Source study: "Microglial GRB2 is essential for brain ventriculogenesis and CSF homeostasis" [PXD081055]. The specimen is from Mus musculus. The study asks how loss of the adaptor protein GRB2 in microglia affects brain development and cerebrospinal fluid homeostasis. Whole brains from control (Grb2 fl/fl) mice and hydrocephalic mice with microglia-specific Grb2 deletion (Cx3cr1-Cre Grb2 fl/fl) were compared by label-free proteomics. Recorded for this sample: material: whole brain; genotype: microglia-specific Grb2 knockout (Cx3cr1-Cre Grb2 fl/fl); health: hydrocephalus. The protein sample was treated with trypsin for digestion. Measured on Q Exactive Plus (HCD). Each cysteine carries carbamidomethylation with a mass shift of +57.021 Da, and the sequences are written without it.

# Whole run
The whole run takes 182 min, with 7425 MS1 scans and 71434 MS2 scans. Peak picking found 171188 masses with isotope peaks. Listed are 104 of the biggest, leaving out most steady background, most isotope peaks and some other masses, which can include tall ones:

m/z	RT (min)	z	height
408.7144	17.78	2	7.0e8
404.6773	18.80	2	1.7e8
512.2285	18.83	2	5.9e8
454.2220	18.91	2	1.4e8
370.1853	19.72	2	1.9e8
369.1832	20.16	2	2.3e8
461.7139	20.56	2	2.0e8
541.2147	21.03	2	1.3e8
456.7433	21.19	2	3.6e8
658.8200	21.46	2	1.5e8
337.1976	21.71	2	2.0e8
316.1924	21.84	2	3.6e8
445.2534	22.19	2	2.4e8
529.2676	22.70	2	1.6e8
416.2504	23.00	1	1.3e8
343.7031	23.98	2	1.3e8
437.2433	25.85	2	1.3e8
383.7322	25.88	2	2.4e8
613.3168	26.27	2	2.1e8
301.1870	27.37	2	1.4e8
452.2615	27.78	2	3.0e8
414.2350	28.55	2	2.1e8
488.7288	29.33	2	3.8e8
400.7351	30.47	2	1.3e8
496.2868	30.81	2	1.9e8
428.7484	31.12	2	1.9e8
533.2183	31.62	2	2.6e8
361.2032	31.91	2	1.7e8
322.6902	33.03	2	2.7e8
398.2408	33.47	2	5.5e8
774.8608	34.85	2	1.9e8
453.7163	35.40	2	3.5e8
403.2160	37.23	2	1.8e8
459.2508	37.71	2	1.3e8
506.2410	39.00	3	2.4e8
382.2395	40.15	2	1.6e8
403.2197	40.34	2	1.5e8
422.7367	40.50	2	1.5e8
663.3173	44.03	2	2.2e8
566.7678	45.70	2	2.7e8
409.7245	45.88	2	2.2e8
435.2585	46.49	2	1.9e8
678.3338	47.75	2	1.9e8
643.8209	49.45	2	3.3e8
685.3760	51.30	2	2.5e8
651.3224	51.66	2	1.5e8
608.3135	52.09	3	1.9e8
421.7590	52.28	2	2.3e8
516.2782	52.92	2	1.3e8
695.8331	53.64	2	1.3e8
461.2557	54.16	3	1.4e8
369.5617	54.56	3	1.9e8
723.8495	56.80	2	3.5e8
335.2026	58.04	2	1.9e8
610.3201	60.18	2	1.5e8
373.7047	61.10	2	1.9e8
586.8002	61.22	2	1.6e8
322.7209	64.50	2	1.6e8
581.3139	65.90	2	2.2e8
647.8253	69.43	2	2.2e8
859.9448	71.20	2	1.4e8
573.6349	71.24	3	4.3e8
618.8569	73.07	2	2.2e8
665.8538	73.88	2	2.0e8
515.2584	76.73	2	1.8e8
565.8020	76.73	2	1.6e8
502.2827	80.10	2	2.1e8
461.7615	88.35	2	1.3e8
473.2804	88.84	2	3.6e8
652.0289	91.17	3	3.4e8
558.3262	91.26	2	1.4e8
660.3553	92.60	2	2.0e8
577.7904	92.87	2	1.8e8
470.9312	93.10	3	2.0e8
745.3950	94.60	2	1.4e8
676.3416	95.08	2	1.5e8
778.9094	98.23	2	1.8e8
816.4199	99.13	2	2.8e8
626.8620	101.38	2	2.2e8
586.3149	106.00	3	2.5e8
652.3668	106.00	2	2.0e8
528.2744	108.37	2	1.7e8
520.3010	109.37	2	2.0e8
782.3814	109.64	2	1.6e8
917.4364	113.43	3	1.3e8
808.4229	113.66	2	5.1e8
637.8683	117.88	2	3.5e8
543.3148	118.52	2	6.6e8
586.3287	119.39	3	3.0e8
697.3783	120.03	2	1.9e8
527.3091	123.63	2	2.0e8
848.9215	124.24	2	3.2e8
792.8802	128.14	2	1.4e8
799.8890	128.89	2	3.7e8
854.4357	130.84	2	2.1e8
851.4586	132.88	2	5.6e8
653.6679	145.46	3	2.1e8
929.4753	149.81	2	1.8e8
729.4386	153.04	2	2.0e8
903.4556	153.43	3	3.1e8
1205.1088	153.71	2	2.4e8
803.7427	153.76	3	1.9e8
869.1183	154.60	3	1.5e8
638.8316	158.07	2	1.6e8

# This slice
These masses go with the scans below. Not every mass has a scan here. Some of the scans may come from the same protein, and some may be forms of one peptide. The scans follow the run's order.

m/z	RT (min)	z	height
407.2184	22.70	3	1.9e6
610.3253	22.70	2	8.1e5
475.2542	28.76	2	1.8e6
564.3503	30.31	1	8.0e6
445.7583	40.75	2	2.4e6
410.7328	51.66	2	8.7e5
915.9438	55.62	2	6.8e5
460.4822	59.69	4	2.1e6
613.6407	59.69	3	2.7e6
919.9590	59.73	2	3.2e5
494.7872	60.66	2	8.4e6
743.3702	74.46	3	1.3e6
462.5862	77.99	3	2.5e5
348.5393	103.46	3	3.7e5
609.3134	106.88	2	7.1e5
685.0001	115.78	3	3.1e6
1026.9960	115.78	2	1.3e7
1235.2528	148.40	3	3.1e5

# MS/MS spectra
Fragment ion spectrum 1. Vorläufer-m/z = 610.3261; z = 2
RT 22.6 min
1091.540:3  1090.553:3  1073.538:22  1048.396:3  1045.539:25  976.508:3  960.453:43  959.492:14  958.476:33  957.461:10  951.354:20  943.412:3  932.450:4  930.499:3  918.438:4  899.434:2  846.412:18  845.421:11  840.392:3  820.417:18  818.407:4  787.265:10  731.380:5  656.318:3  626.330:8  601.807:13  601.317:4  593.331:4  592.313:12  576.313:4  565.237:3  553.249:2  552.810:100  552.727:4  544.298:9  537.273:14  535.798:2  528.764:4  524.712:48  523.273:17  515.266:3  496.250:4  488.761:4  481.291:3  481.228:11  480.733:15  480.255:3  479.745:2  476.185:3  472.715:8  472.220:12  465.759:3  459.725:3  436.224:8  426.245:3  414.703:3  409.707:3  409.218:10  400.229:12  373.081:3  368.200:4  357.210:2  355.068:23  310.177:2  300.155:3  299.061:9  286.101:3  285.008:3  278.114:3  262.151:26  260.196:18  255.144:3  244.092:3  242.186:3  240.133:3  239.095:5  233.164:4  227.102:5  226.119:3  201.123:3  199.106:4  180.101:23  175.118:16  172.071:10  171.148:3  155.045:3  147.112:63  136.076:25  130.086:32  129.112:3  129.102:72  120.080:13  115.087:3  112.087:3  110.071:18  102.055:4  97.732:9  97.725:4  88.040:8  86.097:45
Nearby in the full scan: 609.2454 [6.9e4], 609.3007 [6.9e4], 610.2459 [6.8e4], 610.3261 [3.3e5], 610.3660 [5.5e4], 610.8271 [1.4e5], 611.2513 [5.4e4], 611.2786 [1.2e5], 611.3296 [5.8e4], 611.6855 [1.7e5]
Candidate: DKRPEGYNLK
Certainty: 99%
Lower-ranked matches: none
Source protein: Serine/threonine-protein phosphatase 2A 55 kDa regulatory subunit B alpha isoform (Ppp2r2a, Q6P1F6) (or a close relative)
Explained peaks: L/I immonium = 86.097, a1 = 88.040, E immonium = 102.055, R-NH3 immonium = 112.087, y1-H2O = 129.102, R immonium = 129.112, y1-NH3 = 130.086, Y immonium = 136.076, y1 = 147.112, b2-H2O = 226.119, b2-NH3 = 227.102, y2-H2O = 242.186, y2 = 260.196, int. YN = 278.114, y3-NH3 = 357.210, b3 = 400.229, b7-H2O²⁺ = 414.703, b8-NH3²⁺ = 472.220, b4-NH3 = 480.255, b8²⁺ = 480.733, y8²⁺ = 488.761, b9-NH3²⁺ = 528.764, b9²⁺ = 537.273, y9-NH3²⁺ = 544.298, y9²⁺ = 552.810, prec-H2O²⁺ = 601.317, prec-NH3²⁺ = 601.807, b5 = 626.330, y7 = 820.417, b7 = 846.412, a8 = 932.450, b8-NH3 = 943.412, y8-NH3 = 959.492, b8 = 960.453, y8 = 976.508, a9 = 1045.539, b9 = 1073.538

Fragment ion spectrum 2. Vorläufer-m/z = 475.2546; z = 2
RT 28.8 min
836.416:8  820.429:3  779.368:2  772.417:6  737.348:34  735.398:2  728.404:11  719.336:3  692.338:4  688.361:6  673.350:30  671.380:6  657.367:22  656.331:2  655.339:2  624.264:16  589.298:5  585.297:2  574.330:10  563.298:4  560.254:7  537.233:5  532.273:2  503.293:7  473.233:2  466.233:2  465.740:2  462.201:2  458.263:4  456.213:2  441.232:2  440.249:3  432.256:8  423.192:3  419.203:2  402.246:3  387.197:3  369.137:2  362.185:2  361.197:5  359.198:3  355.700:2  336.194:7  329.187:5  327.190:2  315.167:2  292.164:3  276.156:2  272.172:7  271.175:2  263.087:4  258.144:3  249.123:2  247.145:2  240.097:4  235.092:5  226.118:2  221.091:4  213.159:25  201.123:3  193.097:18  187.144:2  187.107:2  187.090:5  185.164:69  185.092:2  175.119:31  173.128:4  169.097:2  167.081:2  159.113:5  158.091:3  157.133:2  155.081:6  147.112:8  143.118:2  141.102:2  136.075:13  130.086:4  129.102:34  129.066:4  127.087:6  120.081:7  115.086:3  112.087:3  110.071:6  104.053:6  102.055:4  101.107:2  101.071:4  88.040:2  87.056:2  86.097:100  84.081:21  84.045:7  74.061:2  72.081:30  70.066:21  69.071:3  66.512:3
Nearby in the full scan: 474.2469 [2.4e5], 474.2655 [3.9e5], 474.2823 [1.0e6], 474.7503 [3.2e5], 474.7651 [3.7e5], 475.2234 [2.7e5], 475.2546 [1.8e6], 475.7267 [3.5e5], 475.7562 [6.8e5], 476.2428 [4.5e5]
Candidate: IVLSNM(+15.99)EK
Certainty: 99%
Lower-ranked matches: none
Source protein: Inositol monophosphatase 1 (Impa1, O55023)
Explained peaks: V immonium = 72.081, E-H2O immonium = 84.045, K-NH3 immonium = 84.081, L/I immonium = 86.097, N immonium = 87.056, K immonium = 101.107, E immonium = 102.055, M immonium = 104.053, y1-H2O = 129.102, y1-NH3 = 130.086, y1 = 147.112, int. LS-CO = 173.128, a2 = 185.164, int. LS = 201.123, b2 = 213.159, y2-H2O = 258.144, y2 = 276.156, int. LSN = 315.167, y3 = 423.192, int. LSNM(+15.99) = 462.201, y4-CH4SO = 473.233, y4 = 537.233, y5 = 624.264, y6-CH4SO = 673.350, y6-H2O = 719.336, y6 = 737.348, y7-CH4SO = 772.417, y7 = 836.416

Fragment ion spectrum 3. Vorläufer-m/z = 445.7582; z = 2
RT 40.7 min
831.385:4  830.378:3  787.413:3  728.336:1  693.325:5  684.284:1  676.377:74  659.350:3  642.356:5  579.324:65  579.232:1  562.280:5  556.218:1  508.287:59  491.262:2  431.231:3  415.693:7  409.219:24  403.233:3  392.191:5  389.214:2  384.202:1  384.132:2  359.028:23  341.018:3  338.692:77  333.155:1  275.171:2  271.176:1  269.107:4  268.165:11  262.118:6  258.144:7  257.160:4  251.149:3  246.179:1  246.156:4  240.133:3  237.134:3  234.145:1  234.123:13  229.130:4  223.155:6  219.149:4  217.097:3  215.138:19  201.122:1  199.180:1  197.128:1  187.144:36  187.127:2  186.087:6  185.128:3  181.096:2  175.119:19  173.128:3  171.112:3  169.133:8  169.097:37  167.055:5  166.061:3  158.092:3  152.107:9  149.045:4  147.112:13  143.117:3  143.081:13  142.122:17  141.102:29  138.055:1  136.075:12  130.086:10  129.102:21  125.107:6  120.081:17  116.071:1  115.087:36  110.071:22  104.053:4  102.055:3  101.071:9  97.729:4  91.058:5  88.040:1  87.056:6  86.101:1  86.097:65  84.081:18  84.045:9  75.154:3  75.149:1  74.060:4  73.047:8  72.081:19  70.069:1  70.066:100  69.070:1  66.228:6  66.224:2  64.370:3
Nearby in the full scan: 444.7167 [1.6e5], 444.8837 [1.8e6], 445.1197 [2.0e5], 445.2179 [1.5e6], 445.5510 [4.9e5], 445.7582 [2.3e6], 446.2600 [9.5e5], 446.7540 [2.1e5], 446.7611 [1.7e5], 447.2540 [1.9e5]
Candidate: LTPAVYAR
Certainty: 99%
Lower-ranked matches: none
Source protein: Creatine kinase U-type, mitochondrial (Ckmt1, P30275)
Explained peaks: P immonium = 70.066, V immonium = 72.081, T immonium = 74.060, L/I immonium = 86.097, Y immonium = 136.075, int. PA-CO = 141.102, int. AV-CO = 143.117, y1-NH3 = 158.092, int. PA = 169.097, int. AV = 171.112, y1 = 175.119, a2 = 187.144, b2-H2O = 197.128, b2 = 215.138, y2-NH3 = 229.130, y2 = 246.156, int. PAV = 268.165, y6²⁺ = 338.692, y7²⁺ = 389.214, y3-NH3 = 392.191, y3 = 409.219, int. PAVY = 431.231, y4-NH3 = 491.262, y4 = 508.287, y5 = 579.324, y6-NH3 = 659.350, y6 = 676.377

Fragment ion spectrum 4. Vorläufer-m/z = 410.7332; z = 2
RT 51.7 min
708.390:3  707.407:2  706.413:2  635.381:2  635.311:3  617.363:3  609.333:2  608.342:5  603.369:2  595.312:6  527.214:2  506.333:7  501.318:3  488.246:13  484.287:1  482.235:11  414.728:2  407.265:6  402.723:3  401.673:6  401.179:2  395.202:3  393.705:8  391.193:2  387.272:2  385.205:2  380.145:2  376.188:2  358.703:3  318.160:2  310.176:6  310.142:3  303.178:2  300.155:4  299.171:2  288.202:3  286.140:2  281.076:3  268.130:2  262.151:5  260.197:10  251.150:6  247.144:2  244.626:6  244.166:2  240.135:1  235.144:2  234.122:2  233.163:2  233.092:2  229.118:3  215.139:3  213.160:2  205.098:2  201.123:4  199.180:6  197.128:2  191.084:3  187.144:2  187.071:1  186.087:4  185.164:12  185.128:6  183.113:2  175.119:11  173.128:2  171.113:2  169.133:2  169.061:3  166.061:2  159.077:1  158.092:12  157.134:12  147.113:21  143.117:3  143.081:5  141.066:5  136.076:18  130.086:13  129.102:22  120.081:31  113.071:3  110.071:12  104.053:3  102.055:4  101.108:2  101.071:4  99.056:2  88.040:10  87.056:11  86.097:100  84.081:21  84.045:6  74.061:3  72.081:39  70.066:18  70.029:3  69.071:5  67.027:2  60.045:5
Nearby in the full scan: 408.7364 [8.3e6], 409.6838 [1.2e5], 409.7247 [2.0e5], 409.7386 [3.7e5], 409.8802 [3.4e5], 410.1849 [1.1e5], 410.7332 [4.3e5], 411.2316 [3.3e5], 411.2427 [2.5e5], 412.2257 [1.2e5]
Candidate: NAEVFLK
Certainty: 99%
Lower-ranked matches: none
Source protein: Kalirin (Kalrn, A2CG49)
Explained peaks: V immonium = 72.081, E-H2O immonium = 84.045, K-NH3 immonium = 84.081, L/I immonium = 86.097, a1 = 87.056, K immonium = 101.108, E immonium = 102.055, F immonium = 120.081, y1-H2O = 129.102, y1-NH3 = 130.086, y1 = 147.113, a2 = 158.092, b2-NH3 = 169.061, b2 = 186.087, int. EV-CO = 201.123, int. EV = 229.118, int. VF = 247.144, y2 = 260.197, int. AEV = 300.155, int. EVF = 376.188, y3 = 407.265, y4 = 506.333, y5-H2O = 617.363, y5 = 635.381, y6 = 706.413

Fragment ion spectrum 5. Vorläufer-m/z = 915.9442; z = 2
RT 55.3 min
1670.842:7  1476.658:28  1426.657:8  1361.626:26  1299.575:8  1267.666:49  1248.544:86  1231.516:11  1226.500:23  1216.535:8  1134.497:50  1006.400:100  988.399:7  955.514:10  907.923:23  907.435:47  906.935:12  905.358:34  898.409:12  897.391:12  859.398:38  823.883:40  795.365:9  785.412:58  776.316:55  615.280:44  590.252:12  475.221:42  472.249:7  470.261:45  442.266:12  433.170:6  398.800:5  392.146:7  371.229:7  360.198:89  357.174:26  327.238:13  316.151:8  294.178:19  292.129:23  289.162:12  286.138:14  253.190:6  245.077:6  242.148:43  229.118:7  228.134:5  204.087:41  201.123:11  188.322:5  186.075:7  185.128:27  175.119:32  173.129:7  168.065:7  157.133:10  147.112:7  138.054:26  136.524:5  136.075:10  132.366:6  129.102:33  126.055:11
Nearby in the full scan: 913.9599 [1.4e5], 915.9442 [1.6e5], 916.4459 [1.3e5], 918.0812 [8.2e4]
Candidate: LAGLDINKTEGEDDGQR
Certainty: 99%
Lower-ranked matches: none
Source protein: cAMP-dependent protein kinase inhibitor alpha (Pkia, P63248)
Explained peaks: a2 = 157.133, y1 = 175.119, b2 = 185.128, int. IN = 228.134, int. LD = 229.118, b3 = 242.148, int. ED = 245.077, int. GLD = 286.138, int. AGLD = 357.174, y3 = 360.198, a5 = 442.266, b5 = 470.261, y4 = 475.221, y5 = 590.252, y7 = 776.316, y14²⁺ = 795.365, y15²⁺ = 823.883, y16²⁺ = 859.398, y8 = 905.358, prec-H2O²⁺ = 906.935, prec-NH3²⁺ = 907.435, y9-H2O = 988.399, y9 = 1006.400, y10 = 1134.497, y11-NH3 = 1231.516, y11 = 1248.544, y12 = 1361.626, y13 = 1476.658
Probably co-isolated: SLDSCPSQGLPQEGQVK, charge 2, m/z 915.44; its peaks: y1 = 147.112, b2 = 201.123, b3 = 316.151, y7 = 785.412, y9 = 955.514, y12 = 1267.666

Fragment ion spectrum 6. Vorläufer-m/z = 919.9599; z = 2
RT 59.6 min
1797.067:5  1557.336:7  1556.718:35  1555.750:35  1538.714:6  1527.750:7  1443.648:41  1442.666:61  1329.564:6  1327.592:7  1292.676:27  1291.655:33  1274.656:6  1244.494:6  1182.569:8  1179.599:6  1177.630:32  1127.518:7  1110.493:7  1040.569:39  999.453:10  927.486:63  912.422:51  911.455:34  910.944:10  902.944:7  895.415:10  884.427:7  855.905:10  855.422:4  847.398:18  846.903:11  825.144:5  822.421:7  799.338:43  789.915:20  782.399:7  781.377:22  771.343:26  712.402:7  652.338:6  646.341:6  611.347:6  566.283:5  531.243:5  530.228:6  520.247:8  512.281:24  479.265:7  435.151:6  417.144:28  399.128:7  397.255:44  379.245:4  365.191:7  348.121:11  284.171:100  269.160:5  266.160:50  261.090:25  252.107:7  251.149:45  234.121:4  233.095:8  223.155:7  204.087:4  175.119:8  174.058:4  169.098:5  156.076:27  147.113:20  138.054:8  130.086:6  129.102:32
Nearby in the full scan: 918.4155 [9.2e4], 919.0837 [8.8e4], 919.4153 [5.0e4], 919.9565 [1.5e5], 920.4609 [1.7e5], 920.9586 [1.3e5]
Candidate: MESSINHISQTVDIHK
Certainty: 99%
Lower-ranked matches: none
Source protein: Abl interactor 1 (Abi1, Q8CBW3) (or a close relative)
Explained peaks: y1-H2O = 129.102, y1-NH3 = 130.086, y1 = 147.113, int. HI-CO = 223.155, a2 = 233.095, int. HI = 251.149, int. NH = 252.107, b2 = 261.090, y2-H2O = 266.160, y2 = 284.171, b3 = 348.121, int. INH = 365.191, y3-H2O = 379.245, y3 = 397.255, b4-H2O = 417.144, b4 = 435.151, y4 = 512.281, b5-H2O = 530.228, y5 = 611.347, y11²⁺ = 646.341, y6 = 712.402, a7 = 771.343, y14²⁺ = 789.915, b7 = 799.338, b15²⁺ = 846.903, b15²⁺ iso1 = 847.398, a8 = 884.427, prec-H2O²⁺ = 910.944, b8 = 912.422, y8 = 927.486, b9 = 999.453, y9 = 1040.569, b10-NH3 = 1110.493, b10 = 1127.518, y10 = 1177.630, y11-NH3 = 1274.656, b13 = 1442.666, a14 = 1527.750, b14-NH3 = 1538.714, b14 = 1555.750

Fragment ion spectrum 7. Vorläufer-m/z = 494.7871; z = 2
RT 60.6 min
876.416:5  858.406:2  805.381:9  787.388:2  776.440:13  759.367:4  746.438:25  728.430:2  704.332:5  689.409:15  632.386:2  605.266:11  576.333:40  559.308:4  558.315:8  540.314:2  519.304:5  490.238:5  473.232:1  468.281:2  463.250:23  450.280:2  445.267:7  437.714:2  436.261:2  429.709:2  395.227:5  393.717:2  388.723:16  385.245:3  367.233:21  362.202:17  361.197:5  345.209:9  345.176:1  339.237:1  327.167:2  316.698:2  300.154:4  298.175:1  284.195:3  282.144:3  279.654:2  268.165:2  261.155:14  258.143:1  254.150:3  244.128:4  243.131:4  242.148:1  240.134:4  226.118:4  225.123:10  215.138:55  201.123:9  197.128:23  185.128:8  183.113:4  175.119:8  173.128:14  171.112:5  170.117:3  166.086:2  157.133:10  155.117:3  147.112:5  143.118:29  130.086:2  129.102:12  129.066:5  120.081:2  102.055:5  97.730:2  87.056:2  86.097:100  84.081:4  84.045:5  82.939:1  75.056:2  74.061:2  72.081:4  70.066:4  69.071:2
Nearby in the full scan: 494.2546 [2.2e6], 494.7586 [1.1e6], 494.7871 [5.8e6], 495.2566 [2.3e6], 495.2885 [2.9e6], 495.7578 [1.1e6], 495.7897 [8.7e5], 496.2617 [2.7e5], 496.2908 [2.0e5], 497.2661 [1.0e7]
Candidate: EIGILTTNK
Certainty: 99%
Lower-ranked matches: none
Source protein: Abl interactor 1 (Abi1, Q8CBW3) (or a close relative)
Explained peaks: T immonium = 74.061, E-H2O immonium = 84.045, K-NH3 immonium = 84.081, L/I immonium = 86.097, N immonium = 87.056, a1 = 102.055, y1-H2O = 129.102, y1-NH3 = 130.086, int. IG-CO = 143.118, y1 = 147.112, int. IG = 171.112, a2 = 215.138, b2-H2O = 225.123, b2 = 243.131, y2-NH3 = 244.128, y2 = 261.155, b3-H2O = 282.144, int. IGI = 284.195, b3 = 300.154, y3-NH3 = 345.176, y6²⁺ = 345.209, y3 = 362.202, int. GILT = 385.245, b4-H2O = 395.227, y4 = 463.250, y5-NH3 = 559.308, y5 = 576.333, y7 = 746.438

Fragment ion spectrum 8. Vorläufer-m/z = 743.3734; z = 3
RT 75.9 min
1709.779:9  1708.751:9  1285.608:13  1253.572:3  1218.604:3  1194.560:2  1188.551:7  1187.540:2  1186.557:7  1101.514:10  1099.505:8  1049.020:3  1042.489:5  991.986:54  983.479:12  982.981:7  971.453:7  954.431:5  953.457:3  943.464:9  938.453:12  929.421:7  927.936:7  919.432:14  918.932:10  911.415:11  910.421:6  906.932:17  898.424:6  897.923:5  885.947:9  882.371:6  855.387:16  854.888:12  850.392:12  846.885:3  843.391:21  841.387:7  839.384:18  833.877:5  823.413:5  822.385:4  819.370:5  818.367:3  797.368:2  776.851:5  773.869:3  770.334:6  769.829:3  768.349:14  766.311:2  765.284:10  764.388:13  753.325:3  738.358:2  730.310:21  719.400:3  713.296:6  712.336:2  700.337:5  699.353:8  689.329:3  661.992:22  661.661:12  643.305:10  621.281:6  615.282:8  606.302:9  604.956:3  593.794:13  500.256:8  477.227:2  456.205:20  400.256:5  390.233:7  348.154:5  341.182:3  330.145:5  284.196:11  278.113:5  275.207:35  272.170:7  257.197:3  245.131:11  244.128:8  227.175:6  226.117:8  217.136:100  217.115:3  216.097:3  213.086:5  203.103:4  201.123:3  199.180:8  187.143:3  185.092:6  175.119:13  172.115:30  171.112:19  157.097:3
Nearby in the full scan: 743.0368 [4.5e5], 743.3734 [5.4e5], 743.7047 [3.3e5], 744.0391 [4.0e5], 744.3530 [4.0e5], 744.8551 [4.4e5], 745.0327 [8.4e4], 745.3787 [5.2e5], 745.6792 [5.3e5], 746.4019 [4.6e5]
Candidate: none found

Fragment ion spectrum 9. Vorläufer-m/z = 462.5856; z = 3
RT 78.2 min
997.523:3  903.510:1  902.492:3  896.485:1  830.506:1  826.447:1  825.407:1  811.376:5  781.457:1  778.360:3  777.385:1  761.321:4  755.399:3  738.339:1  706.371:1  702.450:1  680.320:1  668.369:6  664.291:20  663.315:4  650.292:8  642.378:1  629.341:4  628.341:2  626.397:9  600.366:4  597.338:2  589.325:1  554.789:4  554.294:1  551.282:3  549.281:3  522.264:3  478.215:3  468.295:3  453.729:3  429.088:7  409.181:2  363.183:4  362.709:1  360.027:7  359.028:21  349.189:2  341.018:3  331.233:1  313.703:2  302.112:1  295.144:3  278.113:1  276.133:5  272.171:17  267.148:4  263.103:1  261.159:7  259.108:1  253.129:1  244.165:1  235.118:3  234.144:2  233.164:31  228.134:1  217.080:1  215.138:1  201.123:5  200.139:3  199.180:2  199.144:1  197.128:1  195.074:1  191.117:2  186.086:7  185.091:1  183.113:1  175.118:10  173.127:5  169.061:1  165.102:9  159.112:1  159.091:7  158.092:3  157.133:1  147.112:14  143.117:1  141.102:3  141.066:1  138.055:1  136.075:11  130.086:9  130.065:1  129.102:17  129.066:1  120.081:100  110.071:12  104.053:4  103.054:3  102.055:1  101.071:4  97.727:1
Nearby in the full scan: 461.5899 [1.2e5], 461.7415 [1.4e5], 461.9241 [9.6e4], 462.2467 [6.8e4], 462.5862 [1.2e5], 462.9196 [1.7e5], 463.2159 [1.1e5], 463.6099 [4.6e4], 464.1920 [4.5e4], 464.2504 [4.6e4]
Candidate: IFQTDIAEHALK
Certainty: 99%
Lower-ranked matches: none
Source protein: Arginine-hydroxylase NDUFAF5, mitochondrial (Ndufaf5, A2APY7)
Explained peaks: Q immonium = 101.071, E immonium = 102.055, H immonium = 110.071, F immonium = 120.081, y1-H2O = 129.102, y1-NH3 = 130.086, y1 = 147.112, a2 = 233.164, b2 = 261.159, y3 = 331.233, int. AEHA = 409.181, y4 = 468.295, y10-H2O²⁺ = 554.294, y10-NH3²⁺ = 554.789, y5 = 597.338, y6 = 668.369, y7 = 781.457, y8 = 896.485, y9 = 997.523

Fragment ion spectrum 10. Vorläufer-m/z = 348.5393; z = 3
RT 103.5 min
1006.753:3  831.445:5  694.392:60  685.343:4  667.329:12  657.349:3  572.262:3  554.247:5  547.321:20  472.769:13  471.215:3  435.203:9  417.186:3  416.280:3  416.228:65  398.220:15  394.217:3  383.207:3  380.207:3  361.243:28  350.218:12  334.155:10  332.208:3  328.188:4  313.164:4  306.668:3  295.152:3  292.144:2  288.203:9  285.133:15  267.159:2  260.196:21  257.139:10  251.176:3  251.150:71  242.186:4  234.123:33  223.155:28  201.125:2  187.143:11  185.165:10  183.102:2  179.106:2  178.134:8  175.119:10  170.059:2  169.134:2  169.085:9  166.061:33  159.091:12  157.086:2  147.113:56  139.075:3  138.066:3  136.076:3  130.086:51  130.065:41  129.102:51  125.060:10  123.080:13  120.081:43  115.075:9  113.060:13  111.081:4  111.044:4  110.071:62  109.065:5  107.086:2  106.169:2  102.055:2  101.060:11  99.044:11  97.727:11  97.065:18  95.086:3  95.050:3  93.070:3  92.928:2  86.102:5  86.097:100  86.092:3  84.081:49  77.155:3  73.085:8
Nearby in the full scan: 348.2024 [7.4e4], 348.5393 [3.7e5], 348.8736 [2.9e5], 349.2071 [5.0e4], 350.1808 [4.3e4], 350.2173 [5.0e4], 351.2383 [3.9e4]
Candidate: VLHFWTLK
Certainty: 99%
Lower-ranked matches: none
Source protein: Kalirin (Kalrn, A2CG49)
Explained peaks: K-NH3 immonium = 84.081, L/I immonium = 86.097, H immonium = 110.071, F immonium = 120.081, y1-H2O = 129.102, y1-NH3 = 130.086, y1 = 147.113, W immonium = 159.091, a2 = 185.165, int. LH-CO = 223.155, y2-H2O = 242.186, int. LH = 251.150, int. HF-CO = 257.139, y2 = 260.196, int. HF = 285.133, b3-H2O = 332.208, int. FW = 334.155, b3 = 350.218, y3 = 361.243, int. LHF = 398.220, y6²⁺ = 416.228, int. FWT = 435.203, int. HFW = 471.215, y7²⁺ = 472.769, y4 = 547.321, int. HFWT = 572.262, y5 = 694.392, y6 = 831.445

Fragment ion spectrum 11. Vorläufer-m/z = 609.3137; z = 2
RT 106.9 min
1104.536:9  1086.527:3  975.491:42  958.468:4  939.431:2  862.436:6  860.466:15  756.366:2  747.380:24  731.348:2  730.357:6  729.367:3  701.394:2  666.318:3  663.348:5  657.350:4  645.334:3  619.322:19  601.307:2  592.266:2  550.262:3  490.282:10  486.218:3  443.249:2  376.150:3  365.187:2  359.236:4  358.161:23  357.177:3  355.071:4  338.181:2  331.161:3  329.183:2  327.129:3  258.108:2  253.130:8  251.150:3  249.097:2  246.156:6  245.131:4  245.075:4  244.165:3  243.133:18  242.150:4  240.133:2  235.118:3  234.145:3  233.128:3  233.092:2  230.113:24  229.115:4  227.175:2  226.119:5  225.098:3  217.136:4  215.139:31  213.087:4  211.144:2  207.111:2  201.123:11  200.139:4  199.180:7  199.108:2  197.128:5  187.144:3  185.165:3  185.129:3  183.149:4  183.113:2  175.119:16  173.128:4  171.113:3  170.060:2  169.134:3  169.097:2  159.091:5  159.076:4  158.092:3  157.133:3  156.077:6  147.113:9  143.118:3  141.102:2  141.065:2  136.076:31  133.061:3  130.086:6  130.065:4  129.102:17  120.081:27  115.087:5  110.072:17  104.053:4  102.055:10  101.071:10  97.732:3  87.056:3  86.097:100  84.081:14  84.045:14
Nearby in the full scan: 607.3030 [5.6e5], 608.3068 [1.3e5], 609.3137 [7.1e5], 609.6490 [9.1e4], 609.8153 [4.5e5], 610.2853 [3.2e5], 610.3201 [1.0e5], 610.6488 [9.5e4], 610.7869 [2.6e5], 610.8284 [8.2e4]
Candidate: LEDLQEMLAR
Certainty: 99%
Lower-ranked matches: none
Source protein: Kalirin (Kalrn, A2CG49)
Explained peaks: E-H2O immonium = 84.045, L/I immonium = 86.097, Q immonium = 101.071, E immonium = 102.055, M immonium = 104.053, int. LA-CO = 157.133, y1-NH3 = 158.092, y1 = 175.119, int. LA = 185.129, a2 = 215.139, int. ML-CO = 217.136, int. QE-CO = 230.113, int. LQ = 242.150, b2 = 243.133, int. ED = 245.075, int. ML = 245.131, y2 = 246.156, int. QE = 258.108, int. DLQ = 357.177, b3 = 358.161, y3 = 359.236, y6-H2O²⁺ = 365.187, int. EDLQ = 486.218, y4 = 490.282, y5-H2O = 601.307, y5 = 619.322, y6-H2O = 729.367, y6-NH3 = 730.357, y6 = 747.380, y7 = 860.466, y8-NH3 = 958.468, y8 = 975.491, y9-H2O = 1086.527, y9 = 1104.536

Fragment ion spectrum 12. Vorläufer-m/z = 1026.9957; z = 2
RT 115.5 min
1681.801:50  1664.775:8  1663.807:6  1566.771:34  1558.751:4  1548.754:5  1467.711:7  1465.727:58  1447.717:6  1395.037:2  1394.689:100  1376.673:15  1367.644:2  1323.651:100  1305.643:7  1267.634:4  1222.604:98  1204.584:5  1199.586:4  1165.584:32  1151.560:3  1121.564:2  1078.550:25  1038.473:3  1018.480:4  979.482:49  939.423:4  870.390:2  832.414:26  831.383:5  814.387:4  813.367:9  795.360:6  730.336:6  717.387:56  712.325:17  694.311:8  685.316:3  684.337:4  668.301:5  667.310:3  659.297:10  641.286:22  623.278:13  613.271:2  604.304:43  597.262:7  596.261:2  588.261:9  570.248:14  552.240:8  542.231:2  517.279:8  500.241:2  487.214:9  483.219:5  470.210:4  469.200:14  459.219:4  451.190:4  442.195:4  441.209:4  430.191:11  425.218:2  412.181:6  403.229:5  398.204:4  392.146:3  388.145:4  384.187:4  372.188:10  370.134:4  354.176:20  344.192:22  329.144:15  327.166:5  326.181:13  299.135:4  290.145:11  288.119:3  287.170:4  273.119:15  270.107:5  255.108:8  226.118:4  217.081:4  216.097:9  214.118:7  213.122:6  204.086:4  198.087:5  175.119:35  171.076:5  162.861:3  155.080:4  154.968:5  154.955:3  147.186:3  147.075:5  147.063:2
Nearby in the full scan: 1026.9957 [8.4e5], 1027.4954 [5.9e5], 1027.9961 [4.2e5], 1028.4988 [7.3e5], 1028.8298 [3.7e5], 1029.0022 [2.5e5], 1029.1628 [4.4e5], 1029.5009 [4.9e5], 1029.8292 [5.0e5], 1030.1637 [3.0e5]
Candidate: GTGGVDTAATGSVFDISNLDR
Certainty: 99%
Lower-ranked matches: none
Source protein: Creatine kinase U-type, mitochondrial (Ckmt1, P30275)
Explained peaks: y1 = 175.119, b3-H2O = 198.087, int. GGV = 214.118, b3 = 216.097, int. DT = 217.081, b4-H2O = 255.108, int. DTA-H2O = 270.107, b4 = 273.119, int. DTA = 288.119, y2 = 290.145, int. GGVD = 329.144, a5 = 344.192, b5-H2O = 354.176, b5 = 372.188, y3 = 403.229, int. DISN = 430.191, a6 = 459.219, b6-H2O = 469.200, b6 = 487.214, y4-NH3 = 500.241, b7-H2O = 570.248, b7 = 588.261, y5 = 604.304, b8-H2O = 641.286, b8 = 659.297, b9-H2O = 712.325, y6 = 717.387, b9 = 730.336, b10-H2O = 813.367, b10 = 831.383, y7 = 832.414, b11-H2O = 870.390, y8 = 979.482, prec-NH3²⁺ = 1018.480, y9 = 1078.550, y10 = 1165.584, y11-H2O = 1204.584, y11 = 1222.604, y12-H2O = 1305.643, y12 = 1323.651, y13-H2O = 1376.673, y13 = 1394.689, y14-H2O = 1447.717, y14 = 1465.727, y15-H2O = 1548.754, y15 = 1566.771, y16-NH3 = 1664.775, y16 = 1681.801

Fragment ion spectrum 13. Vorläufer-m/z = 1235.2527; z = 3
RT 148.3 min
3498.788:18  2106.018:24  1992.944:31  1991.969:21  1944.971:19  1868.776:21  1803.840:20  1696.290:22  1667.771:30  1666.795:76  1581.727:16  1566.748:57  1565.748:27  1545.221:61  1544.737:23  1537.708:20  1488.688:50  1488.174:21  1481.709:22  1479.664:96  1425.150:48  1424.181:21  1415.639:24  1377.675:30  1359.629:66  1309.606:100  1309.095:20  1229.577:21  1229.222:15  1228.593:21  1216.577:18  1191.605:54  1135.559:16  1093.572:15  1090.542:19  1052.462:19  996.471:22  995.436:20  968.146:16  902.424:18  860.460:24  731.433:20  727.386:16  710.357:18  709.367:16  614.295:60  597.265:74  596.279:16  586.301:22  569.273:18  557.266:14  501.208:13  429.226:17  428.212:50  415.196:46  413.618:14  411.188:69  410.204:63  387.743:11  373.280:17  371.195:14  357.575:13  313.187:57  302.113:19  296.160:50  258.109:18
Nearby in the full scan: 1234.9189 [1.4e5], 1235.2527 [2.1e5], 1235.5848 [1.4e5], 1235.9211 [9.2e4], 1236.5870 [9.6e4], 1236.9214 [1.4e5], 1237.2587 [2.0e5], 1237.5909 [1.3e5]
Candidate: QALDWIQETGEYYLSTHTSTGETTEETQELLK selected as M+2
Certainty: 98%
Lower-ranked matches: none
Source protein: Kalirin (Kalrn, A2CG49)
Explained peaks: int. QE = 258.109, b3-NH3 = 296.160, int. DW = 302.113, b3 = 313.187, y3 = 373.280, b4-H2O = 410.204, b4-NH3 = 411.188, int. LDW = 415.196, b4 = 428.212, int. WIQE = 557.266, b5-H2O = 596.279, b5-NH3 = 597.265, b5 = 614.295, b6-H2O = 709.367, b6-NH3 = 710.357, b6 = 727.386, y6 = 731.433, y7 = 860.460, y16²⁺ = 902.424, y18²⁺ = 996.471, y9 = 1090.542, y10 = 1191.605, prec-H2O³⁺ = 1228.593, y23²⁺ = 1309.095, y23²⁺ iso1 = 1309.606, y24²⁺ = 1359.629, y12 = 1377.675, y25-NH3²⁺ = 1415.639, y25²⁺ = 1424.181, y26-NH3²⁺ = 1479.664, y26²⁺ = 1488.174, y26²⁺ iso1 = 1488.688, y27²⁺ = 1544.737, y14 = 1565.748, y14 iso1 = 1566.748, y15 = 1666.795, y16 = 1803.840, y18 = 1991.969

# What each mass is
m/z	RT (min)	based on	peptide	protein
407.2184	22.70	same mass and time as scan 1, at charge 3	DKRPEGYNLK	Ppp2r2a (or a close relative)
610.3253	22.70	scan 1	DKRPEGYNLK	Ppp2r2a (or a close relative)
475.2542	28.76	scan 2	IVLSNM(+15.99)EK	Impa1
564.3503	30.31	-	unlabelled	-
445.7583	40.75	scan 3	LTPAVYAR	Ckmt1
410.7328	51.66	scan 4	NAEVFLK	Kalrn
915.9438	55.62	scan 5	LAGLDINKTEGEDDGQR	Pkia
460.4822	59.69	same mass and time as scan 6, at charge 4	MESSINHISQTVDIHK	Abi1 (or a close relative)
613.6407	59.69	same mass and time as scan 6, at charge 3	MESSINHISQTVDIHK	Abi1 (or a close relative)
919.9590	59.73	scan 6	MESSINHISQTVDIHK	Abi1 (or a close relative)
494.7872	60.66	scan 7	EIGILTTNK	Abi1 (or a close relative)
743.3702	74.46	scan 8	unlabelled	-
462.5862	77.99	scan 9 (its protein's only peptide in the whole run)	IFQTDIAEHALK	Ndufaf5 (rests on one peptide)
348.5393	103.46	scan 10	VLHFWTLK	Kalrn
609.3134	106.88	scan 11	LEDLQEMLAR	Kalrn
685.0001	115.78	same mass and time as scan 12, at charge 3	GTGGVDTAATGSVFDISNLDR	Ckmt1
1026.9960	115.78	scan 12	GTGGVDTAATGSVFDISNLDR	Ckmt1
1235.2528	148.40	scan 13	QALDWIQETGEYYLSTHTSTGETTEETQELLK selected as M+2	Kalrn

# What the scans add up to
- Scans 3 and 12: 2 peptides of Creatine kinase U-type, mitochondrial (Ckmt1, P30275). These scans cover residues 68-75 and 355-375 of its 418 residues.
- Scans 4, 10, 11 and 13: 4 peptides of Kalirin (Kalrn, A2CG49). These scans cover residues 186-195, 1045-1051, 1088-1095 and 1114-1145 of its 2964 residues.
- Scans 6 and 7: 2 peptides of Abl interactor 1 (Abi1, Q8CBW3). These scans cover residues 86-101 and 108-116 of its 481 residues. Each could also come from a close relative.